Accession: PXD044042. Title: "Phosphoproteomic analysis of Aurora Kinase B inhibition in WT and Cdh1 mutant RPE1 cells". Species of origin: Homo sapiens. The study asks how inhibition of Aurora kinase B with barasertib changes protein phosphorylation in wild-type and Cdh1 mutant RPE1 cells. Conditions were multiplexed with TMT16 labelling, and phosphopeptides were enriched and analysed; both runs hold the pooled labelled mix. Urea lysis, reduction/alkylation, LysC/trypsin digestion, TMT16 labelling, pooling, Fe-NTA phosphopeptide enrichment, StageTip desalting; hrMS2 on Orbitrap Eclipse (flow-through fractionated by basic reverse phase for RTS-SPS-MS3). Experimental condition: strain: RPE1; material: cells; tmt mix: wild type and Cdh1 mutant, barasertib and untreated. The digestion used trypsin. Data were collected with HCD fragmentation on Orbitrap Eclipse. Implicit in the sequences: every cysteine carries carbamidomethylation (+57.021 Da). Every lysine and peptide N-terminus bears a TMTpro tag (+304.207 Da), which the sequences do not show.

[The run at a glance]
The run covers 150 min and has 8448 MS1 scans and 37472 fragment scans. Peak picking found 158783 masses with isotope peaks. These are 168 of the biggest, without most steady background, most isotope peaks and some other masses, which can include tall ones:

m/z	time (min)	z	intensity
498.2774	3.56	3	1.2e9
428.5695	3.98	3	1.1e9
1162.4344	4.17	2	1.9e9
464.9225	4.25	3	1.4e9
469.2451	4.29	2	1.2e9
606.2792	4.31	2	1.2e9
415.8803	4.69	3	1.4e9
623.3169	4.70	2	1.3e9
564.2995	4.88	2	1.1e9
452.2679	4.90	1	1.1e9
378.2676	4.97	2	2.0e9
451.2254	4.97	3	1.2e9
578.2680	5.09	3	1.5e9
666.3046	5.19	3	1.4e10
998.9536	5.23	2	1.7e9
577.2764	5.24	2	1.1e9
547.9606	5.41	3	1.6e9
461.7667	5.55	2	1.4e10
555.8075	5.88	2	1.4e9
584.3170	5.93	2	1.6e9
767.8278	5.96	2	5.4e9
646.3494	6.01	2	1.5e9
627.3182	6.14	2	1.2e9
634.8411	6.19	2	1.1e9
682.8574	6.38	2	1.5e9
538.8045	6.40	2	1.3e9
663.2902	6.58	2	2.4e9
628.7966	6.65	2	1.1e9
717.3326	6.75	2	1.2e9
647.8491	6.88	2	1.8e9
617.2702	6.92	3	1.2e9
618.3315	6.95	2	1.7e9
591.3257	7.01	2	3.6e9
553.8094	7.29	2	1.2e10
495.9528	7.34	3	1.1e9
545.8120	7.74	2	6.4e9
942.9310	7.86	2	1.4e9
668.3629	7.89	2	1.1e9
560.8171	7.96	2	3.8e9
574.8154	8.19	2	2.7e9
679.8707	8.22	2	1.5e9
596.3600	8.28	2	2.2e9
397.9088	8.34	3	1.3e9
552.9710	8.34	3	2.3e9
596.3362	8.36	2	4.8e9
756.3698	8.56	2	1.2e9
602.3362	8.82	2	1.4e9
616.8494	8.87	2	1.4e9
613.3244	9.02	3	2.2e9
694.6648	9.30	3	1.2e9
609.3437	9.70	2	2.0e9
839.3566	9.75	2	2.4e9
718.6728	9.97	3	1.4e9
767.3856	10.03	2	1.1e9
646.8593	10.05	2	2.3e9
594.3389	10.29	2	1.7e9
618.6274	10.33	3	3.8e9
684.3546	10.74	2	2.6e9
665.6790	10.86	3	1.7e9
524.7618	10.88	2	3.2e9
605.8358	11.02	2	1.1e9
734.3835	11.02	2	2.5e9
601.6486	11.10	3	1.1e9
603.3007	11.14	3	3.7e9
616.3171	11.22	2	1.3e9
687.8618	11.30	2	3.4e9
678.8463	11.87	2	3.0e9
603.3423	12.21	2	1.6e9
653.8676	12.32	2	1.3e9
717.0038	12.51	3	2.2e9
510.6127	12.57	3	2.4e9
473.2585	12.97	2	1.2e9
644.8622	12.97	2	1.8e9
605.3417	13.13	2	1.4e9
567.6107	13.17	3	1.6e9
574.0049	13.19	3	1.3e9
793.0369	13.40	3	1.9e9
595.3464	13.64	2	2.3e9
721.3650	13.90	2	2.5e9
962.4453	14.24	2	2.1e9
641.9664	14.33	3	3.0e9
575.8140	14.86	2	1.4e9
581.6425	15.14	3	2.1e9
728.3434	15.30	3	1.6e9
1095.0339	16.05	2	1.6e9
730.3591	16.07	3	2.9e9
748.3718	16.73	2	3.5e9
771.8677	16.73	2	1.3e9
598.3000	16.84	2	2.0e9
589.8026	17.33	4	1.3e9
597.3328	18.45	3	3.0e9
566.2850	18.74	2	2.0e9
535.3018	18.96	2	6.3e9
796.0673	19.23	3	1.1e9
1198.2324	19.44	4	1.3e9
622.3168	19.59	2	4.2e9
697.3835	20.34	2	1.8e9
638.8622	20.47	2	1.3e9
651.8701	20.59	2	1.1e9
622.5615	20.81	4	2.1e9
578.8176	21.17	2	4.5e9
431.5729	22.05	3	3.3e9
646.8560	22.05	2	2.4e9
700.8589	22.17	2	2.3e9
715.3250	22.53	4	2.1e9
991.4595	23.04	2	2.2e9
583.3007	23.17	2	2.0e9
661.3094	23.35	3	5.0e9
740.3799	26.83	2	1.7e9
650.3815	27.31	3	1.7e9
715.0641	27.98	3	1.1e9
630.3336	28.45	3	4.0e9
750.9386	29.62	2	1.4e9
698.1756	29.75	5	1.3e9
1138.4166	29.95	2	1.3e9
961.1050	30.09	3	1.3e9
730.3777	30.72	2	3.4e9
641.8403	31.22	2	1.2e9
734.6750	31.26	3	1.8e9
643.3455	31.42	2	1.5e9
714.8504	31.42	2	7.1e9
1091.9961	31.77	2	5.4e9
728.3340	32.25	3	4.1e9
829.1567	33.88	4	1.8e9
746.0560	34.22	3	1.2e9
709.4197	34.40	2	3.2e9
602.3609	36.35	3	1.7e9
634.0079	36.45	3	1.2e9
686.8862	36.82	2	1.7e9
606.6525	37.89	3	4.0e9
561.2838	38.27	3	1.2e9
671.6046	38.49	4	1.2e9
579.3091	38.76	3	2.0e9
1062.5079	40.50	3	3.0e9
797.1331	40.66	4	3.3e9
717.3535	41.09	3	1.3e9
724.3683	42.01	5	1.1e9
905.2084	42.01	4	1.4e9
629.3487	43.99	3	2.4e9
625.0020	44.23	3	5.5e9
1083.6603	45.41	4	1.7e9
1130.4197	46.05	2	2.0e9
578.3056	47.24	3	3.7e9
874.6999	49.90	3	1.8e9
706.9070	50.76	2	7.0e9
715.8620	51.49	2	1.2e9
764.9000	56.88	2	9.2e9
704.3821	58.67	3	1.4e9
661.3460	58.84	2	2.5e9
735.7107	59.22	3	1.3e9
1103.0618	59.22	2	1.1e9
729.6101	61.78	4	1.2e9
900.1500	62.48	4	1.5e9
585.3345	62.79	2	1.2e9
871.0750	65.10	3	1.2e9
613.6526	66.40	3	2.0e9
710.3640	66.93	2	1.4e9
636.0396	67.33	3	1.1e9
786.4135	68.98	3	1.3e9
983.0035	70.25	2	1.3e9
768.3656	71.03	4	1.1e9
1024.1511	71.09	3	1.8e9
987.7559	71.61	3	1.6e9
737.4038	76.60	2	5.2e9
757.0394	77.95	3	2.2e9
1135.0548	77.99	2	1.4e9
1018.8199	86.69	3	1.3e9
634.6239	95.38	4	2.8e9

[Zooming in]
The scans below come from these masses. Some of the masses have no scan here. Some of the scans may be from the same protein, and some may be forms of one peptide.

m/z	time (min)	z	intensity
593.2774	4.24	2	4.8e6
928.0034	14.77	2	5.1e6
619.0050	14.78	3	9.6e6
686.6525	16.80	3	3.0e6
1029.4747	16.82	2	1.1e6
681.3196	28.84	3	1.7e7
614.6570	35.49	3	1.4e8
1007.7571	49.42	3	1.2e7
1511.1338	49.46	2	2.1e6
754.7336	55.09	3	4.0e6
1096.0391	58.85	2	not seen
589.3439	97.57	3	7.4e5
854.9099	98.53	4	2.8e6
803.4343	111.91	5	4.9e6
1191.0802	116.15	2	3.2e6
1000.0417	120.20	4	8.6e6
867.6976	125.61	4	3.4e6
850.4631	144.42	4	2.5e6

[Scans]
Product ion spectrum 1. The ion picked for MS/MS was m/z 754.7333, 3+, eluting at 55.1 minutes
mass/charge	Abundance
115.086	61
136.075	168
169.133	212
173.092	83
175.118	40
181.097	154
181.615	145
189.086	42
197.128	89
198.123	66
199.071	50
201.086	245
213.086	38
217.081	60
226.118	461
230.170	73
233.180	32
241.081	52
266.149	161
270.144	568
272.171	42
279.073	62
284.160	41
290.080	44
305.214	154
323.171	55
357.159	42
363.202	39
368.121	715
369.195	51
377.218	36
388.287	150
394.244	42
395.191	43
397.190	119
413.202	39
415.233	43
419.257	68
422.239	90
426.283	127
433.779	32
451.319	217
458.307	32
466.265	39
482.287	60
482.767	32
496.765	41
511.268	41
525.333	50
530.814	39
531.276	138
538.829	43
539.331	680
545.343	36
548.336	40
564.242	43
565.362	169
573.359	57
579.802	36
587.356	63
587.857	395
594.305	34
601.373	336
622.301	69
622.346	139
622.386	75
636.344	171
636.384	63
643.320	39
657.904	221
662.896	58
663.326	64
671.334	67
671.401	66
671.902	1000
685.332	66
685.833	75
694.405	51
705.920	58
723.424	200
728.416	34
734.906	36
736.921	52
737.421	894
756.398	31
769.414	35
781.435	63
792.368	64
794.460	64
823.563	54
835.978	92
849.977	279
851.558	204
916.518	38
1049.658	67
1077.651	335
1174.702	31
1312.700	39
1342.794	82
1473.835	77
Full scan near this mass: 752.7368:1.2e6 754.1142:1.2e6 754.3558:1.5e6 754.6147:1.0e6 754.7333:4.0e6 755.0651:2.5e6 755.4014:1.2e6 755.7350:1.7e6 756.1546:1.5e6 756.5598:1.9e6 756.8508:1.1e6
Candidate: GGKPEPPAMPQPVPT(ph)A - 0.99
Protein: Small ribosomal subunit protein uS3 (RPS3, P23396)
Fragment matches: 169.133 = int. PV-CO; 173.092 = y_2-H3PO4; 197.128 = int. PV; 198.123 = int. PQ-CO; 226.118 = int. PQ; 266.149 = int. PPA; 270.144 = y_3-H3PO4; 279.073 = int. PT(ph); 305.214 = cleaved tag; 323.171 = int. PQP; 357.159 = int. MPQ; 368.121 = y_3; 395.191 = int. EPPA; 397.190 = int. PPAM; 419.257 = b_2; 422.239 = int. PQPV; 426.283 = b_3++; 466.265 = y_5-H3PO4; 530.814 = b_5-NH3++; 539.331 = b_5++; 564.242 = y_5; 587.857 = b_6++; 622.301 = int. PPAMPQ; 636.384 = b_7++; 662.896 = b_8-H2O++; 671.902 = b_8++; 728.416 = b_9-H2O++; 737.421 = b_9++; 823.563 = a_3; 849.977 = b_11++; 851.558 = b_3; 1049.658 = a_5; 1077.651 = b_5; 1174.702 = b_6; 1342.794 = b_8; 1473.835 = b_9

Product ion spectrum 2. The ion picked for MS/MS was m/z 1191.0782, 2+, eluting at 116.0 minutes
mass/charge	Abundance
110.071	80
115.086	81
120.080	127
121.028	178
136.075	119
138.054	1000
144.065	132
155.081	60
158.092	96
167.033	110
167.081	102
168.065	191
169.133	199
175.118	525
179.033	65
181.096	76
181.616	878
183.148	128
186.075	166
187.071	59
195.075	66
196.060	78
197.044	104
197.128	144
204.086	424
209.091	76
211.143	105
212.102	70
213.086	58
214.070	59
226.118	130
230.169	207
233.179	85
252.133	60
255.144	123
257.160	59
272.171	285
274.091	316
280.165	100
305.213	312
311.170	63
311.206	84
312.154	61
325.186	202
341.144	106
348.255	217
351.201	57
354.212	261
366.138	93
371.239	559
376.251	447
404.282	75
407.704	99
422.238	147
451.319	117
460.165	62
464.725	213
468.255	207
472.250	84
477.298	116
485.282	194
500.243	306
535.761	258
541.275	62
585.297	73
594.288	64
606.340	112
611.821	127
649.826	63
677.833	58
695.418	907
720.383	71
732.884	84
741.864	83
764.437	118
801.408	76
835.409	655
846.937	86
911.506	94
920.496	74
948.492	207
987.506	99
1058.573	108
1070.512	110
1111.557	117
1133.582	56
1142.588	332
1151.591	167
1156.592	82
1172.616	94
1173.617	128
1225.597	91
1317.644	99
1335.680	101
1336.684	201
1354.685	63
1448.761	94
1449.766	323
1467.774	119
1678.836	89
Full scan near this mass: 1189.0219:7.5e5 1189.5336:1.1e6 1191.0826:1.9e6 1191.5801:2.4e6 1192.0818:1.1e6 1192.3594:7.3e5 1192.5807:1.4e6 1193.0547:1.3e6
Candidate: ATENDIYNFFS(ph)PLNPVR - 0.99
Protein: Heterogeneous nuclear ribonucleoprotein H (HNRNPH1, P31943) (or a close relative)
Fragment matches: 120.080 = imm F; 136.075 = imm Y; 158.092 = y_1-NH3; 175.118 = y_1; 257.160 = y_2-NH3; 305.213 = cleaved tag; 311.170 = int. NPV; 325.186 = int. PLN; 348.255 = a_1; 354.212 = y_3-NH3; 371.239 = y_3; 376.251 = b_1; 422.238 = int. PLNP; 460.165 = int. TEND; 468.255 = y_4-NH3; 477.298 = b_2; 485.282 = y_4; 606.340 = b_3; 695.418 = y_6; 720.383 = b_4; 764.437 = y_7-H3PO4; 835.409 = b_5; 911.506 = y_8-H3PO4; 920.496 = a_6; 948.492 = b_6; 1058.573 = y_9-H3PO4; 1111.557 = b_7; 1172.616 = y_10-H3PO4; 1173.617 = y_10-H3PO4 iso1; 1225.597 = b_8; 1335.680 = y_11-H3PO4; 1448.761 = y_12-H3PO4

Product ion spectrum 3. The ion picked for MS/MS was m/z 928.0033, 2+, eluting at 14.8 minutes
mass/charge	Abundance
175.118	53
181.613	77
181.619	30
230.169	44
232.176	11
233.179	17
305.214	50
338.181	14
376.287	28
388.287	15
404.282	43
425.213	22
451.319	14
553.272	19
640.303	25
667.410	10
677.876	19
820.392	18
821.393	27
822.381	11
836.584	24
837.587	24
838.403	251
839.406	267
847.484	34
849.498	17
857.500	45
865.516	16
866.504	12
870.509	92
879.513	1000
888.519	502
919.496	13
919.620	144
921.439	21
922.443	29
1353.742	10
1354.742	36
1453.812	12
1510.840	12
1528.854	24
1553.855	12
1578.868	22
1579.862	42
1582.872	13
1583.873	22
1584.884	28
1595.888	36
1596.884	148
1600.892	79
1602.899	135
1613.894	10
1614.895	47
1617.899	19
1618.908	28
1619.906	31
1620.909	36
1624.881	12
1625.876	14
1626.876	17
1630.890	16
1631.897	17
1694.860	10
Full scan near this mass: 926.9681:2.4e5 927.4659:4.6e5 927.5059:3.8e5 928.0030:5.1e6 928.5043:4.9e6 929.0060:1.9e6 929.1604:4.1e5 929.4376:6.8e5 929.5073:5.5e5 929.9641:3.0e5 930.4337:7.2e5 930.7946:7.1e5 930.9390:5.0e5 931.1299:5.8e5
Candidate: VKT(ph)PTSQSYR - 0.99
Protein: Zinc finger protein 281 (ZNF281, Q9Y2X9)
Fragment matches: 175.118 = y_1; 305.214 = cleaved tag; 338.181 = y_2; 376.287 = a_1; 404.282 = b_1; 425.213 = y_3; 553.272 = y_4; 640.303 = y_5; 820.392 = y_7-H2O; 836.584 = b_2; 837.587 = b_2 iso1; 838.403 = y_7; 839.406 = y_7 iso1; 919.620 = b_3-H3PO4; 921.439 = y_8-H3PO4; 1353.742 = y_9-H3PO4

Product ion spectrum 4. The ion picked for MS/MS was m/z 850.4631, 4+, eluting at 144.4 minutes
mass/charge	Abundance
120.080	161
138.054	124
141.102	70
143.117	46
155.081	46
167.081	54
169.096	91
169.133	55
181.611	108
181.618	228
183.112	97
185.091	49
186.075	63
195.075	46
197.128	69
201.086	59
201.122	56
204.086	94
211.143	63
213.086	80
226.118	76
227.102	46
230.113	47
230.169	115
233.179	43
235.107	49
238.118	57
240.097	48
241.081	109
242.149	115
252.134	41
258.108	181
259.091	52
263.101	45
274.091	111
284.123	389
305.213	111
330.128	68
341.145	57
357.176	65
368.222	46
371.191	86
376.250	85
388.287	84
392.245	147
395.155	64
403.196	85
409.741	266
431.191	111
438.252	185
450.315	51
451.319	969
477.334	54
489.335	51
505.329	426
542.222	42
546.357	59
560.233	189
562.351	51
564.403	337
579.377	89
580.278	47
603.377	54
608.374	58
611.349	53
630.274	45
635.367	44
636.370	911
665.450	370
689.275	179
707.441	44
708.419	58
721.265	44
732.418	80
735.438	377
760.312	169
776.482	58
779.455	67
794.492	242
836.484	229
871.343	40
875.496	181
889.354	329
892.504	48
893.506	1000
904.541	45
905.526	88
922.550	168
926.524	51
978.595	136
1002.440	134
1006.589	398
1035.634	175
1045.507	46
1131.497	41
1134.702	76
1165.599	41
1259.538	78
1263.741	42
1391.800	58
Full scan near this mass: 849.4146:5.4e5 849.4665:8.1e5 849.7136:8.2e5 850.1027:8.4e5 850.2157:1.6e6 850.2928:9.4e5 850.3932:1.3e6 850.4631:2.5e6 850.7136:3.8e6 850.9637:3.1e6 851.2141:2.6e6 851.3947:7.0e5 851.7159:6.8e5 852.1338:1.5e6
Candidate: SLMVTGIPADFEEAEIQEVLQETLK - 0.99
Protein: Paraneoplastic antigen Ma2 (PNMA2, Q9UL42)
Fragment matches: 120.080 = imm F; 141.102 = int. PA-CO; 169.096 = int. PA; 183.112 = int. VT-H2O; 201.086 = int. EA; 201.122 = int. VT; 211.143 = int. IP; 230.113 = int. QE-CO; 235.107 = int. DF-CO; 240.097 = int. QE-H2O; 241.081 = int. EE-H2O; 242.149 = int. IQ; 258.108 = int. QE; 259.091 = int. EE; 263.101 = int. DF; 284.123 = int. PAD; 305.213 = cleaved tag; 330.128 = int. EEA; 357.176 = int. QEV; 371.191 = int. EIQ; 392.245 = b_1; 431.191 = int. PADF; 451.319 = y_1; 477.334 = a_2; 505.329 = b_2; 560.233 = int. PADFE; 564.403 = y_2; 608.374 = a_3; 636.370 = b_3; 665.450 = y_3; 689.275 = int. PADFEE; 707.441 = a_4; 735.438 = b_4; 776.482 = y_4-H2O; 794.492 = y_4; 836.484 = b_5; 875.496 = b_6-H2O; 893.506 = b_6; 904.541 = y_5-H2O; 905.526 = y_5-NH3; 922.550 = y_5; 978.595 = a_7; 1006.589 = b_7; 1035.634 = y_6; 1134.702 = y_7; 1263.741 = y_8; 1391.800 = y_9

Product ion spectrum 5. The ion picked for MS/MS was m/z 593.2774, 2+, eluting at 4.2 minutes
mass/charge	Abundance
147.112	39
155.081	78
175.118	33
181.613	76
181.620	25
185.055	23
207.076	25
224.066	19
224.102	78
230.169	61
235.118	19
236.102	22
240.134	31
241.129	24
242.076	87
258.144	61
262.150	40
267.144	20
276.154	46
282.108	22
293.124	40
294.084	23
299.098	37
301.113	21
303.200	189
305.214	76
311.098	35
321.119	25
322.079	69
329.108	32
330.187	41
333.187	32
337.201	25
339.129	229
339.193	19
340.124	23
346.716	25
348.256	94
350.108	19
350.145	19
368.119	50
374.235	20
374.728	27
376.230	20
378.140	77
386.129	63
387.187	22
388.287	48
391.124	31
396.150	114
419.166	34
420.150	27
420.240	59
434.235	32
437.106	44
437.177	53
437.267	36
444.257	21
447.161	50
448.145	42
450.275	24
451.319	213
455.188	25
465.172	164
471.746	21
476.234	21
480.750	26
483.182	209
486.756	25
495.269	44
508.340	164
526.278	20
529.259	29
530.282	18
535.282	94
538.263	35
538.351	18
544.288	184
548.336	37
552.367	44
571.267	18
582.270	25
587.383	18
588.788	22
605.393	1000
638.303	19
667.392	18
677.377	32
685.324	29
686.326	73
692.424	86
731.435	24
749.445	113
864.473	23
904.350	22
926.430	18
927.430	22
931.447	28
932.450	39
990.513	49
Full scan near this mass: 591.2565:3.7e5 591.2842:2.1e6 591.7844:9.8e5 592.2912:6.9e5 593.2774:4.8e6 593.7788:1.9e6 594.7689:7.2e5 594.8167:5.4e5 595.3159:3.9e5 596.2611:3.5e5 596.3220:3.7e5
Candidate: unassigned

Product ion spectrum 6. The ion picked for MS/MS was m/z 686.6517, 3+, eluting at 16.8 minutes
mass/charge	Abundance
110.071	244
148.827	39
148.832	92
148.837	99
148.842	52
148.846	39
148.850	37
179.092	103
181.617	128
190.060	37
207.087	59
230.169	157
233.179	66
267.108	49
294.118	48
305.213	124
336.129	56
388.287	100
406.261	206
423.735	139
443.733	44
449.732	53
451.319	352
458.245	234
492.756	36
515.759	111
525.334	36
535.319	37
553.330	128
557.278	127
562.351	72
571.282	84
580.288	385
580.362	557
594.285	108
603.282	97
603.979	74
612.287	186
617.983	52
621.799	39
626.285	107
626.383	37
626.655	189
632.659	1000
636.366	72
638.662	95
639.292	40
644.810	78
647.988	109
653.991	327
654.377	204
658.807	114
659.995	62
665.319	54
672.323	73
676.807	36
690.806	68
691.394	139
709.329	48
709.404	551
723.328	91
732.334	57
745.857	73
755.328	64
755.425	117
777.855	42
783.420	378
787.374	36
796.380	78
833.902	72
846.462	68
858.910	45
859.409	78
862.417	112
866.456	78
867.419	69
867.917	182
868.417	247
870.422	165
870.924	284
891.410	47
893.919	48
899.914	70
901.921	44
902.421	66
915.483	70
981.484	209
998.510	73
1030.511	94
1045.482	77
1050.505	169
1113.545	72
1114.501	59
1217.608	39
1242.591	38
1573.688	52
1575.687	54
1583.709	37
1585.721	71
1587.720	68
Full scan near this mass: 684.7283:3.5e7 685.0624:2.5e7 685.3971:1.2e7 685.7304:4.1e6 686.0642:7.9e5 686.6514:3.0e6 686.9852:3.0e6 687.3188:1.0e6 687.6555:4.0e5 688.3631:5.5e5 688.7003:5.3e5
Candidate: TFTEM(ox)DS(ph)HEEK - 0.99
Protein: Coatomer subunit delta (ARCN1, P48444)
Fragment matches: 110.071 = imm H; 305.213 = cleaved tag; 406.261 = b_1; 423.735 = y_4++; 451.319 = y_1; 458.245 = y_5-H3PO4++; 515.759 = y_6-H3PO4++; 525.334 = a_2; 535.319 = b_2-H2O; 553.330 = b_2; 562.351 = y_2-H2O; 580.362 = y_2; 626.285 = b_8-H3PO4++; 626.383 = a_3; 636.366 = b_3-H2O; 653.991 = prec-H3PO4+++; 654.377 = b_3; 665.319 = prec-CH4SO+++; 690.806 = b_9-H3PO4++; 691.394 = y_3-H2O; 709.404 = y_3; 755.328 = b_10-H3PO4++; 755.425 = a_4; 777.855 = y_10-H3PO4++; 783.420 = b_4; 846.462 = y_4; 866.456 = b_5-CH4SO; 915.483 = y_5-H3PO4; 981.484 = b_6-CH4SO; 1030.511 = y_6-H3PO4; 1045.482 = b_6; 1114.501 = b_7-H3PO4

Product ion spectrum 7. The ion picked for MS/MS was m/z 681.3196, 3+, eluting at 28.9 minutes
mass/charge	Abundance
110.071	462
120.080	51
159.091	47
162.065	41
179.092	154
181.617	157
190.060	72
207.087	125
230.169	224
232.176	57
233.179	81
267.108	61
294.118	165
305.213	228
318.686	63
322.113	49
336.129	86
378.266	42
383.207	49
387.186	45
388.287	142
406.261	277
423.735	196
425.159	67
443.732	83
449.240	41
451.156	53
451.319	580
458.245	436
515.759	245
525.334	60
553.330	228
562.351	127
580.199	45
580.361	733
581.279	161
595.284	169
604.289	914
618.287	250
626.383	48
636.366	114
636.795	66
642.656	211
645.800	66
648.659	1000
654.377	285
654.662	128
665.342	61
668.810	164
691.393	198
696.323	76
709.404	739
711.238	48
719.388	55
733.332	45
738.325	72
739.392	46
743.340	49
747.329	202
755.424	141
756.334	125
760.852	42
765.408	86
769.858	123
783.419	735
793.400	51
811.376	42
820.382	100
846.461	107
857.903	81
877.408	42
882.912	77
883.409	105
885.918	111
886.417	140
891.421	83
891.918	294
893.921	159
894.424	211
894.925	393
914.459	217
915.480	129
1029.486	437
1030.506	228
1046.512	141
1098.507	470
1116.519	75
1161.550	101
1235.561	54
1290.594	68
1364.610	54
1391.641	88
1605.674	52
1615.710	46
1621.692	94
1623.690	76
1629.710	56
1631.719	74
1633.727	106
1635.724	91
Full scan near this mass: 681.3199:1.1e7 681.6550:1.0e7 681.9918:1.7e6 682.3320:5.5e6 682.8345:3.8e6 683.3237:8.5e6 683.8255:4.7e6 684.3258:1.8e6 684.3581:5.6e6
Against scan 6, this peptide measures about 16.00 Da lighter. Recurring here: scan 6's b_2, b_3, b_4, y_1, y_2, y_3, y_4 and y_4++. Shifted by that mass: that scan's b_6 to 1029.486.
Candidate: TFTEMDS(ph)HEEK - 0.99
Protein: Coatomer subunit delta (ARCN1, P48444)
Fragment matches: 110.071 = imm H; 120.080 = imm F; 267.108 = int. HE; 305.213 = cleaved tag; 378.266 = a_1; 406.261 = b_1; 423.735 = y_4++; 451.319 = y_1; 458.245 = y_5-H3PO4++; 515.759 = y_6-H3PO4++; 525.334 = a_2; 553.330 = b_2; 562.351 = y_2-H2O; 580.361 = y_2; 581.279 = y_7-H3PO4++; 618.287 = b_8-H3PO4++; 626.383 = a_3; 636.366 = b_3-H2O; 645.800 = y_8-H3PO4++; 648.659 = prec-H3PO4+++; 654.377 = b_3; 691.393 = y_3-H2O; 696.323 = y_9-H3PO4++; 709.404 = y_3; 747.329 = b_10-H3PO4++; 755.424 = a_4; 765.408 = b_4-H2O; 769.858 = y_10-H3PO4++; 783.419 = b_4; 846.461 = y_4; 914.459 = b_5; 915.480 = y_5-H3PO4; 1029.486 = b_6; 1030.506 = y_6-H3PO4; 1098.507 = b_7-H3PO4; 1161.550 = y_7-H3PO4; 1235.561 = b_8-H3PO4; 1290.594 = y_8-H3PO4; 1364.610 = b_9-H3PO4; 1391.641 = y_9-H3PO4

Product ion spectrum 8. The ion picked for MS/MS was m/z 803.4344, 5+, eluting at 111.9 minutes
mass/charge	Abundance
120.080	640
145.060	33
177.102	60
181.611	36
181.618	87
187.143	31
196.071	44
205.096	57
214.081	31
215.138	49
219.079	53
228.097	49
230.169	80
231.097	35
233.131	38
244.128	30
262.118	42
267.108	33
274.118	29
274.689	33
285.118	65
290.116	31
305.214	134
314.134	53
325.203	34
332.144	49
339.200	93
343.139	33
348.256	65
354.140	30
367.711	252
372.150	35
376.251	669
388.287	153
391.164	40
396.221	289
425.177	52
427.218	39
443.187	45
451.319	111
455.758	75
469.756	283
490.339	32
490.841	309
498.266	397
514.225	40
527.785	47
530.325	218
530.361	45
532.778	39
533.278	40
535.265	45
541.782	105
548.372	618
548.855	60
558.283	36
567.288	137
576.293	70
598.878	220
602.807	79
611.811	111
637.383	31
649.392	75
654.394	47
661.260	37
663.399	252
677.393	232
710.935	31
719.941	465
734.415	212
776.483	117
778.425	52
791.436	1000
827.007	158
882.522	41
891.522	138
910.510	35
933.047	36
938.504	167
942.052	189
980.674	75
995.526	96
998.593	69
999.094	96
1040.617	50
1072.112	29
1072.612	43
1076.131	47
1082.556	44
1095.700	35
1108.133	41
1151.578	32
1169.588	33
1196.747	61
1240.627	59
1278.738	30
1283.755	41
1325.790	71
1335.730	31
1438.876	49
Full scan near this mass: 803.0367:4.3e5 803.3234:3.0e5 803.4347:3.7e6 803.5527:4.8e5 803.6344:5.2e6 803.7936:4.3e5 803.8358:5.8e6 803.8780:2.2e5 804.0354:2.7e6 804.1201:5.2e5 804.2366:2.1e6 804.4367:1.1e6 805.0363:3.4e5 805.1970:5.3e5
Candidate: APGFGGFGSSAVSGGSTAAM(ox)ITETIIETDKPK - 0.99
Protein: Coatomer subunit delta (ARCN1, P48444)
Fragment matches: 120.080 = imm F; 145.060 = int. GS; 177.102 = int. GF-CO; 187.143 = int. IT-CO; 205.096 = int. GF; 215.138 = int. IT; 219.079 = int. AM(ox); 231.097 = int. TE; 244.128 = int. VSG; 262.118 = int. GFG; 274.689 = y_2++; 290.116 = int. AAM(ox); 305.214 = cleaved tag; 314.134 = int. TET-H2O; 332.144 = int. TET; 348.256 = a_1; 376.251 = b_1; 391.164 = int. TAAM(ox); 451.319 = y_1; 490.841 = y_3++; 530.325 = b_3; 530.361 = y_2-H2O; 548.372 = y_2; 598.878 = y_5++; 654.394 = y_6-H2O++; 663.399 = y_6++; 677.393 = b_4; 710.935 = y_7-H2O++; 719.941 = y_7++; 734.415 = b_5; 776.483 = y_8++; 778.425 = int. ETDK; 791.436 = b_6; 827.007 = y_9++; 882.522 = y_10-H2O++; 891.522 = y_10++; 910.510 = a_7; 933.047 = y_11-H2O++; 938.504 = b_7; 942.052 = y_11++; 980.674 = y_3; 995.526 = b_8; 998.593 = y_12++; 999.094 = y_12++ iso1; 1072.112 = y_13++; 1072.612 = y_13++ iso1; 1082.556 = b_9; 1095.700 = y_4; 1151.578 = b_10-H2O; 1169.588 = b_10; 1196.747 = y_5; 1240.627 = b_11; 1325.790 = y_6; 1438.876 = y_7

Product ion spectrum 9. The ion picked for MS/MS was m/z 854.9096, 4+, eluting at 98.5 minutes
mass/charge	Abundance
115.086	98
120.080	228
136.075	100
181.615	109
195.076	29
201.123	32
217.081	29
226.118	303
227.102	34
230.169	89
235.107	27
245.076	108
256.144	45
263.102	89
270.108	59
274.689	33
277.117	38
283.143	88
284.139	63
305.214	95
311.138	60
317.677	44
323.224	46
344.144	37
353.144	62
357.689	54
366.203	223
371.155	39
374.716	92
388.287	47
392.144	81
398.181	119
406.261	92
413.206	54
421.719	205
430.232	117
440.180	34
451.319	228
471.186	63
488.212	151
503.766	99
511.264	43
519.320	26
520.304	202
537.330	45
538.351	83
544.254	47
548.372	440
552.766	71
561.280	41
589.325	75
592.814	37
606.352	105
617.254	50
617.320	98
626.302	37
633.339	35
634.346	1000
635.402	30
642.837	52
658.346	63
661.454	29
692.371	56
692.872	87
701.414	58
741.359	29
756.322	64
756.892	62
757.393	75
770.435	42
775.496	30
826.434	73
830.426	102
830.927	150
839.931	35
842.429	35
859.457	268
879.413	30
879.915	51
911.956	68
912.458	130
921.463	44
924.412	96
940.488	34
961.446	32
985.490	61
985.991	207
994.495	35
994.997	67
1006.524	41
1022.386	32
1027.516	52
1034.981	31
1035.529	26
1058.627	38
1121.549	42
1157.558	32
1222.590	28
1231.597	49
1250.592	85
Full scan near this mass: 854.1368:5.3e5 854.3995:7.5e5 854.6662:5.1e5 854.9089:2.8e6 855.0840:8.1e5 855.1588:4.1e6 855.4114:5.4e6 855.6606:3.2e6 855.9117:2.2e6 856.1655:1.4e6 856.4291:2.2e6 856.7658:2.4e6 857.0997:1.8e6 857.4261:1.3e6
Candidate: TNNPQFDEVFYFEVTRPCS(ph)YSK - 0.98
Protein: Ras GTPase-activating protein 3 (RASA3, Q14644)
Fragment matches: 120.080 = imm F; 136.075 = imm Y; 305.214 = cleaved tag; 344.144 = int. DEV; 392.144 = int. FDE; 406.261 = b_1; 440.180 = int. YFE; 451.319 = y_1; 488.212 = int. PQFD; 520.304 = b_2; 538.351 = y_2; 606.352 = a_3; 617.254 = int. PQFDE; 617.320 = b_3-NH3; 634.346 = b_3; 642.837 = y_8-H3PO4++; 692.371 = y_9-H3PO4++; 692.872 = y_9-H3PO4++ iso1; 701.414 = y_3; 741.359 = y_9++; 756.892 = y_10-H3PO4++; 757.393 = y_10-H3PO4++ iso1; 770.435 = y_4-H3PO4; 842.429 = b_5-NH3; 859.457 = b_5; 879.413 = y_11++; 879.915 = y_11++ iso1; 911.956 = y_12-H3PO4++; 912.458 = y_12-H3PO4++ iso1; 985.490 = y_13-H3PO4++; 1006.524 = b_6; 1027.516 = y_6-H3PO4; 1121.549 = b_7; 1250.592 = b_8

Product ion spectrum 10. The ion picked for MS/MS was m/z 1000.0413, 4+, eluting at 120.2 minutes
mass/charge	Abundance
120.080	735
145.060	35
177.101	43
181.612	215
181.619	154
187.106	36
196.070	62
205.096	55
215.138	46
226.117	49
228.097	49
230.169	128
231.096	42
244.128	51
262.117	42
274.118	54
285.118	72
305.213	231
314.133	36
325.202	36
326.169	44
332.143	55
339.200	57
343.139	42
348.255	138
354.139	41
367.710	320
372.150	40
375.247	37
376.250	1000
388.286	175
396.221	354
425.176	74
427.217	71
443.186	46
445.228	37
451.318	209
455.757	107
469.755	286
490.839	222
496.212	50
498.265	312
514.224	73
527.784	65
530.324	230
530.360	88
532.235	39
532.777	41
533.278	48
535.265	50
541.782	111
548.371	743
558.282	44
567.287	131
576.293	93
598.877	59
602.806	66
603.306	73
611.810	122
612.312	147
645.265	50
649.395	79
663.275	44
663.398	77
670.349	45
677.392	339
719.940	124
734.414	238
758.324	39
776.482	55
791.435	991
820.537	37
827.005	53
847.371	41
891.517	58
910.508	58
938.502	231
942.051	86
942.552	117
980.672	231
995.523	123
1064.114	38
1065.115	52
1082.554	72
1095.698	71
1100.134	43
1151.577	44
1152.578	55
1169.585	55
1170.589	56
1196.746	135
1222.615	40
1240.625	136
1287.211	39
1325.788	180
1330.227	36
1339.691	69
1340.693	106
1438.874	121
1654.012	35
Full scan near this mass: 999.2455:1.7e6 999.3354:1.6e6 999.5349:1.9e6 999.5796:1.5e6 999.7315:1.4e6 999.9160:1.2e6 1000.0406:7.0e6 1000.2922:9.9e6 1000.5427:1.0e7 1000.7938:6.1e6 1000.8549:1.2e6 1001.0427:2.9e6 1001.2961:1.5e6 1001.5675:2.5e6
Relative to scan 8, this peptide measures about 16.00 Da lighter. Shared peaks include scan 8's y_5++, y_6, y_6++, y_7, y_7++, y_8++, y_9++ and y_11++. Moved by the same mass, divided by the ion's charge: scan 8's y_13++ to 1064.114.
Candidate: APGFGGFGSSAVSGGSTAAMITETIIETDKPK - 0.99
Protein: Coatomer subunit delta (ARCN1, P48444)
Fragment matches: 120.080 = imm F; 145.060 = int. GS; 177.101 = int. GF-CO; 187.106 = int. VS; 205.096 = int. GF; 215.138 = int. IT; 226.117 = int. VSG-H2O; 231.096 = int. TE; 244.128 = int. VSG; 262.117 = int. GFG; 305.213 = cleaved tag; 314.133 = int. TET-H2O; 332.143 = int. TET; 348.255 = a_1; 376.250 = b_1; 445.228 = int. ITET; 451.318 = y_1; 490.839 = y_3++; 530.324 = b_3; 530.360 = y_2-H2O; 548.371 = y_2; 598.877 = y_5++; 649.395 = a_4; 663.398 = y_6++; 677.392 = b_4; 719.940 = y_7++; 734.414 = b_5; 776.482 = y_8++; 791.435 = b_6; 827.005 = y_9++; 910.508 = a_7; 938.502 = b_7; 942.051 = y_11++; 942.552 = y_11++ iso1; 980.672 = y_3; 995.523 = b_8; 1064.114 = y_13++; 1082.554 = b_9; 1095.698 = y_4; 1151.577 = b_10-H2O; 1152.578 = b_10-H2O iso1; 1169.585 = b_10; 1170.589 = b_10 iso1; 1196.746 = y_5; 1222.615 = b_11-H2O; 1240.625 = b_11; 1325.788 = y_6; 1339.691 = b_12; 1340.693 = b_12 iso1; 1438.874 = y_7

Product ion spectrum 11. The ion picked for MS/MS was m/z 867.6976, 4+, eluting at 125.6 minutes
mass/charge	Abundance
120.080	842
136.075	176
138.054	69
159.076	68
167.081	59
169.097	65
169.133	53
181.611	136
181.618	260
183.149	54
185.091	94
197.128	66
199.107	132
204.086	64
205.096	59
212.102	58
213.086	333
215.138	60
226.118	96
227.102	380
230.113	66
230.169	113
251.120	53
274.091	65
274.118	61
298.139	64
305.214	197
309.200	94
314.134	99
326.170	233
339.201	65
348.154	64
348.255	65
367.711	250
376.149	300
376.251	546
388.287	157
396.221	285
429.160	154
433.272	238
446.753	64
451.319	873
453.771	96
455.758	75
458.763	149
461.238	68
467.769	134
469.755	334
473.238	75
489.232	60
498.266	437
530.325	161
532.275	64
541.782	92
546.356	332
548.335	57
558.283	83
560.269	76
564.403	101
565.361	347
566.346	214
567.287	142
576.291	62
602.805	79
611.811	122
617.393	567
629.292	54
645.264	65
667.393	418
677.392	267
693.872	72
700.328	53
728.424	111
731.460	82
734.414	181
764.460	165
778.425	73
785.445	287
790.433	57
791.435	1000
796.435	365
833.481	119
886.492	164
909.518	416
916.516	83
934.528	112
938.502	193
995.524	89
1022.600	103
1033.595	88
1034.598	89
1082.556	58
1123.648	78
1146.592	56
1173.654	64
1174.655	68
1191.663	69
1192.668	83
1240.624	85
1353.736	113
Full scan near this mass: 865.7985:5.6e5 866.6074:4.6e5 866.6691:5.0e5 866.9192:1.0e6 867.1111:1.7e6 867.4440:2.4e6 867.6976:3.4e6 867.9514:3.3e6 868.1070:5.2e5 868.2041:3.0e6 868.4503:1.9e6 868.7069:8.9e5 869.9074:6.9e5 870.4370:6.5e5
Against scan 10, the neutral mass is about 529.37 Da lighter. Shared peaks include that scan's b_4, b_5, b_6, b_7, b_8, b_9, b_11 and y_1. Moved by the same mass: that scan's y_7 to 909.518 (y_5 here).
Candidate: APGFGGFGSSAVSGGSTAAMITETIIETDK - 0.90
Protein: Coatomer subunit delta (ARCN1, P48444)
Fragment matches: 120.080 = imm F; 305.214 = cleaved tag; 348.255 = a_1; 376.251 = b_1; 446.753 = y_5-NH3++; 451.319 = y_1; 530.325 = b_3; 548.335 = y_2-H2O; 566.346 = y_2; 667.393 = y_3; 677.392 = b_4; 734.414 = b_5; 778.425 = y_4-H2O; 790.433 = y_11-H2O++; 791.435 = b_6; 796.435 = y_4; 909.518 = y_5; 938.502 = b_7; 995.524 = b_8; 1022.600 = y_6; 1082.556 = b_9; 1123.648 = y_7; 1240.624 = b_11; 1353.736 = y_9

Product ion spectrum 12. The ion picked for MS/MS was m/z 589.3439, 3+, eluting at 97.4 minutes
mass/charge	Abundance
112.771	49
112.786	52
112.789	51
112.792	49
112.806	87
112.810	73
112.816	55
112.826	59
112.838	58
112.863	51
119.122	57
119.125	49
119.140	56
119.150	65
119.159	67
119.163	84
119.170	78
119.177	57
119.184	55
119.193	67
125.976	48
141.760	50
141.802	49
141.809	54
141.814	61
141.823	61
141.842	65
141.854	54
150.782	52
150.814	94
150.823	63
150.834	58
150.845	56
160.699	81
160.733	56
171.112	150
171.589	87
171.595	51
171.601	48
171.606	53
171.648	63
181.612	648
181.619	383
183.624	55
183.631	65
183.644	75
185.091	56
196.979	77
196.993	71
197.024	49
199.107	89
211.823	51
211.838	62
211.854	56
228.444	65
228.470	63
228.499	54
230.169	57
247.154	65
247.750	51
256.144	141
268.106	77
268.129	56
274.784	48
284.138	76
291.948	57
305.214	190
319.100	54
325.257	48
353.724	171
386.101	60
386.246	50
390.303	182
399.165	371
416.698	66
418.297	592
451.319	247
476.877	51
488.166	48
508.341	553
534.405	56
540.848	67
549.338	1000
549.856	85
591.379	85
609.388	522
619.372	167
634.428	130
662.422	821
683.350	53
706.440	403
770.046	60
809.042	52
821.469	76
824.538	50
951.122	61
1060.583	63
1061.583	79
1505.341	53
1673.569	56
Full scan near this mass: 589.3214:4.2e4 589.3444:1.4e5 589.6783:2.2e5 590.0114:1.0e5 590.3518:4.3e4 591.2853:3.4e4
Candidate: IMLPWDPTGK - 0.99
Protein: Small ribosomal subunit protein uS3 (RPS3, P23396)
Fragment matches: 171.112 = int. PT-CO; 199.107 = int. PT; 256.144 = int. PW-CO; 284.138 = int. PW; 305.214 = cleaved tag; 353.724 = y_4++; 390.303 = a_1; 399.165 = int. PWD; 418.297 = b_1; 451.319 = y_1; 508.341 = y_2; 549.338 = b_2; 591.379 = y_3-H2O; 609.388 = y_3; 634.428 = a_3; 662.422 = b_3; 706.440 = y_4; 821.469 = y_5; 1060.583 = b_6; 1061.583 = b_6 iso1

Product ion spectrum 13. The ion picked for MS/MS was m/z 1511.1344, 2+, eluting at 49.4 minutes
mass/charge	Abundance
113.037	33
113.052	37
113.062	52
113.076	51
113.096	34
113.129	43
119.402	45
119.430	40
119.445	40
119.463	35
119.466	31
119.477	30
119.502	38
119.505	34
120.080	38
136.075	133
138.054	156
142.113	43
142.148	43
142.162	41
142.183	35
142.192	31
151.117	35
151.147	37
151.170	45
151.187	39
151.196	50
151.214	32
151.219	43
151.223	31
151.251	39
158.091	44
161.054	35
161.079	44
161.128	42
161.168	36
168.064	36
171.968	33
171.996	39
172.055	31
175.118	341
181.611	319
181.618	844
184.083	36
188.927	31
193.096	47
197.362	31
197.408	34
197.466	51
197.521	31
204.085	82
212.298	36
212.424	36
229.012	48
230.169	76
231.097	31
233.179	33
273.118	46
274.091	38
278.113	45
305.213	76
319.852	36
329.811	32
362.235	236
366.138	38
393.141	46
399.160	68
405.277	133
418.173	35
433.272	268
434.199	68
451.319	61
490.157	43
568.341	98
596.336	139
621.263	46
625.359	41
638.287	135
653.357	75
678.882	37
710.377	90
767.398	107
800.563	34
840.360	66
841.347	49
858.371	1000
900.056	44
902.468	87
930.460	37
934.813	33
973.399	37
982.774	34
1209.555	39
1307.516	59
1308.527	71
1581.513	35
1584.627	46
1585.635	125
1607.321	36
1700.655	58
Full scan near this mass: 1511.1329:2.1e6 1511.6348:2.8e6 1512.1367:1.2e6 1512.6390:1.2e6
Candidate: GAYGGGYGGYDDYNGYNDGYGFGSDR - 0.99
Protein: Heterogeneous nuclear ribonucleoprotein H (HNRNPH1, P31943)
Fragment matches: 120.080 = imm F; 136.075 = imm Y; 158.091 = y_1-NH3; 175.118 = y_1; 273.118 = y_2-NH3; 278.113 = int. YN; 305.213 = cleaved tag; 362.235 = b_1; 393.141 = int. DYN; 405.277 = a_2; 433.272 = b_2; 434.199 = y_4; 568.341 = a_3; 596.336 = b_3; 621.263 = y_6-NH3; 625.359 = a_4; 638.287 = y_6; 653.357 = b_4; 710.377 = b_5; 767.398 = b_6; 840.360 = y_8-H2O; 841.347 = y_8-NH3; 858.371 = y_8; 902.468 = a_7; 930.460 = b_7; 973.399 = y_9; 1307.516 = y_12; 1308.527 = y_12 iso1; 1584.627 = y_14

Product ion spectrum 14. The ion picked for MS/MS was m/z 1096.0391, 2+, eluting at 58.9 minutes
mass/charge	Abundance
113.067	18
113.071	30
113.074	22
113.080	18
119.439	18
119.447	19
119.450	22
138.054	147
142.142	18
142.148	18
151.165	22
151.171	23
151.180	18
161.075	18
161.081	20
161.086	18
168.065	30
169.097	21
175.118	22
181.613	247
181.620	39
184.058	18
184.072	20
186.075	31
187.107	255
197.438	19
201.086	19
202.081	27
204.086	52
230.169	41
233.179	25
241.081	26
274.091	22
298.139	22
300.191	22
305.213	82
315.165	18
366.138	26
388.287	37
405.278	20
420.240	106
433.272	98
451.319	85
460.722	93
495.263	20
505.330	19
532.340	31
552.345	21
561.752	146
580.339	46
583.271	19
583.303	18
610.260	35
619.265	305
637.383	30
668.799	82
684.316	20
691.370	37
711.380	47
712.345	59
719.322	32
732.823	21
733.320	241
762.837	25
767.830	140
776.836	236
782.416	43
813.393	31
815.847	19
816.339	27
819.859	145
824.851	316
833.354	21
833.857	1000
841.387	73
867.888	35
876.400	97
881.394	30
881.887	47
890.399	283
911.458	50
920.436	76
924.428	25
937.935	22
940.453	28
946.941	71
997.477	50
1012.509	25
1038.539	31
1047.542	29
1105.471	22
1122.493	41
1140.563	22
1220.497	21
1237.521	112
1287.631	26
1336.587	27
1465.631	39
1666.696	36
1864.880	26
Candidate: no reliable match

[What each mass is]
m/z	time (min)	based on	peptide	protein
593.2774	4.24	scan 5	unknown	-
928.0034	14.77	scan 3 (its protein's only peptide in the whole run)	VKT(ph)PTSQSYR	ZNF281 (rests on one peptide)
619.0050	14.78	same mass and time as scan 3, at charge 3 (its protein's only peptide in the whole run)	VKT(ph)PTSQSYR	ZNF281 (rests on one peptide)
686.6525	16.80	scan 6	TFTEM(ox)DS(ph)HEEK	ARCN1
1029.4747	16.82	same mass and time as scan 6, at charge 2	TFTEM(ox)DS(ph)HEEK	ARCN1
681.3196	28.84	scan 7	TFTEMDS(ph)HEEK	ARCN1
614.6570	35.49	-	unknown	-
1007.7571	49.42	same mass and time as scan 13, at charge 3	GAYGGGYGGYDDYNGYNDGYGFGSDR	HNRNPH1
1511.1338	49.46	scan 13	GAYGGGYGGYDDYNGYNDGYGFGSDR	HNRNPH1
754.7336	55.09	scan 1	GGKPEPPAMPQPVPT(ph)A	RPS3
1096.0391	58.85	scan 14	unknown	-
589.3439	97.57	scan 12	IMLPWDPTGK	RPS3
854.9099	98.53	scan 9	TNNPQFDEVFYFEVTRPCS(ph)YSK	RASA3
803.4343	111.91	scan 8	APGFGGFGSSAVSGGSTAAM(ox)ITETIIETDKPK	ARCN1
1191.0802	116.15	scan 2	ATENDIYNFFS(ph)PLNPVR	HNRNPH1 (or a close relative)
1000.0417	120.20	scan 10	APGFGGFGSSAVSGGSTAAMITETIIETDKPK	ARCN1
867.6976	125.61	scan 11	APGFGGFGSSAVSGGSTAAMITETIIETDK	ARCN1
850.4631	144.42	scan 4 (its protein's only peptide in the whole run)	SLMVTGIPADFEEAEIQEVLQETLK	PNMA2 (rests on one peptide)

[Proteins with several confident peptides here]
- Scans 1 and 12: 2 peptides of Small ribosomal subunit protein uS3 (RPS3, P23396). These scans cover residues 188-197 and 228-243 of its 243 residues.
- Scans 2 and 13: 2 peptides of Heterogeneous nuclear ribonucleoprotein H (HNRNPH1, P31943). These scans cover residues 234-259 and 300-316 of its 449 residues. 1 of the peptides could also come from a close relative.
- Scans 6, 7, 8, 10 and 11: 3 peptides of Coatomer subunit delta (ARCN1, P48444). These scans cover residues 132-142 and 180-211 of its 511 residues.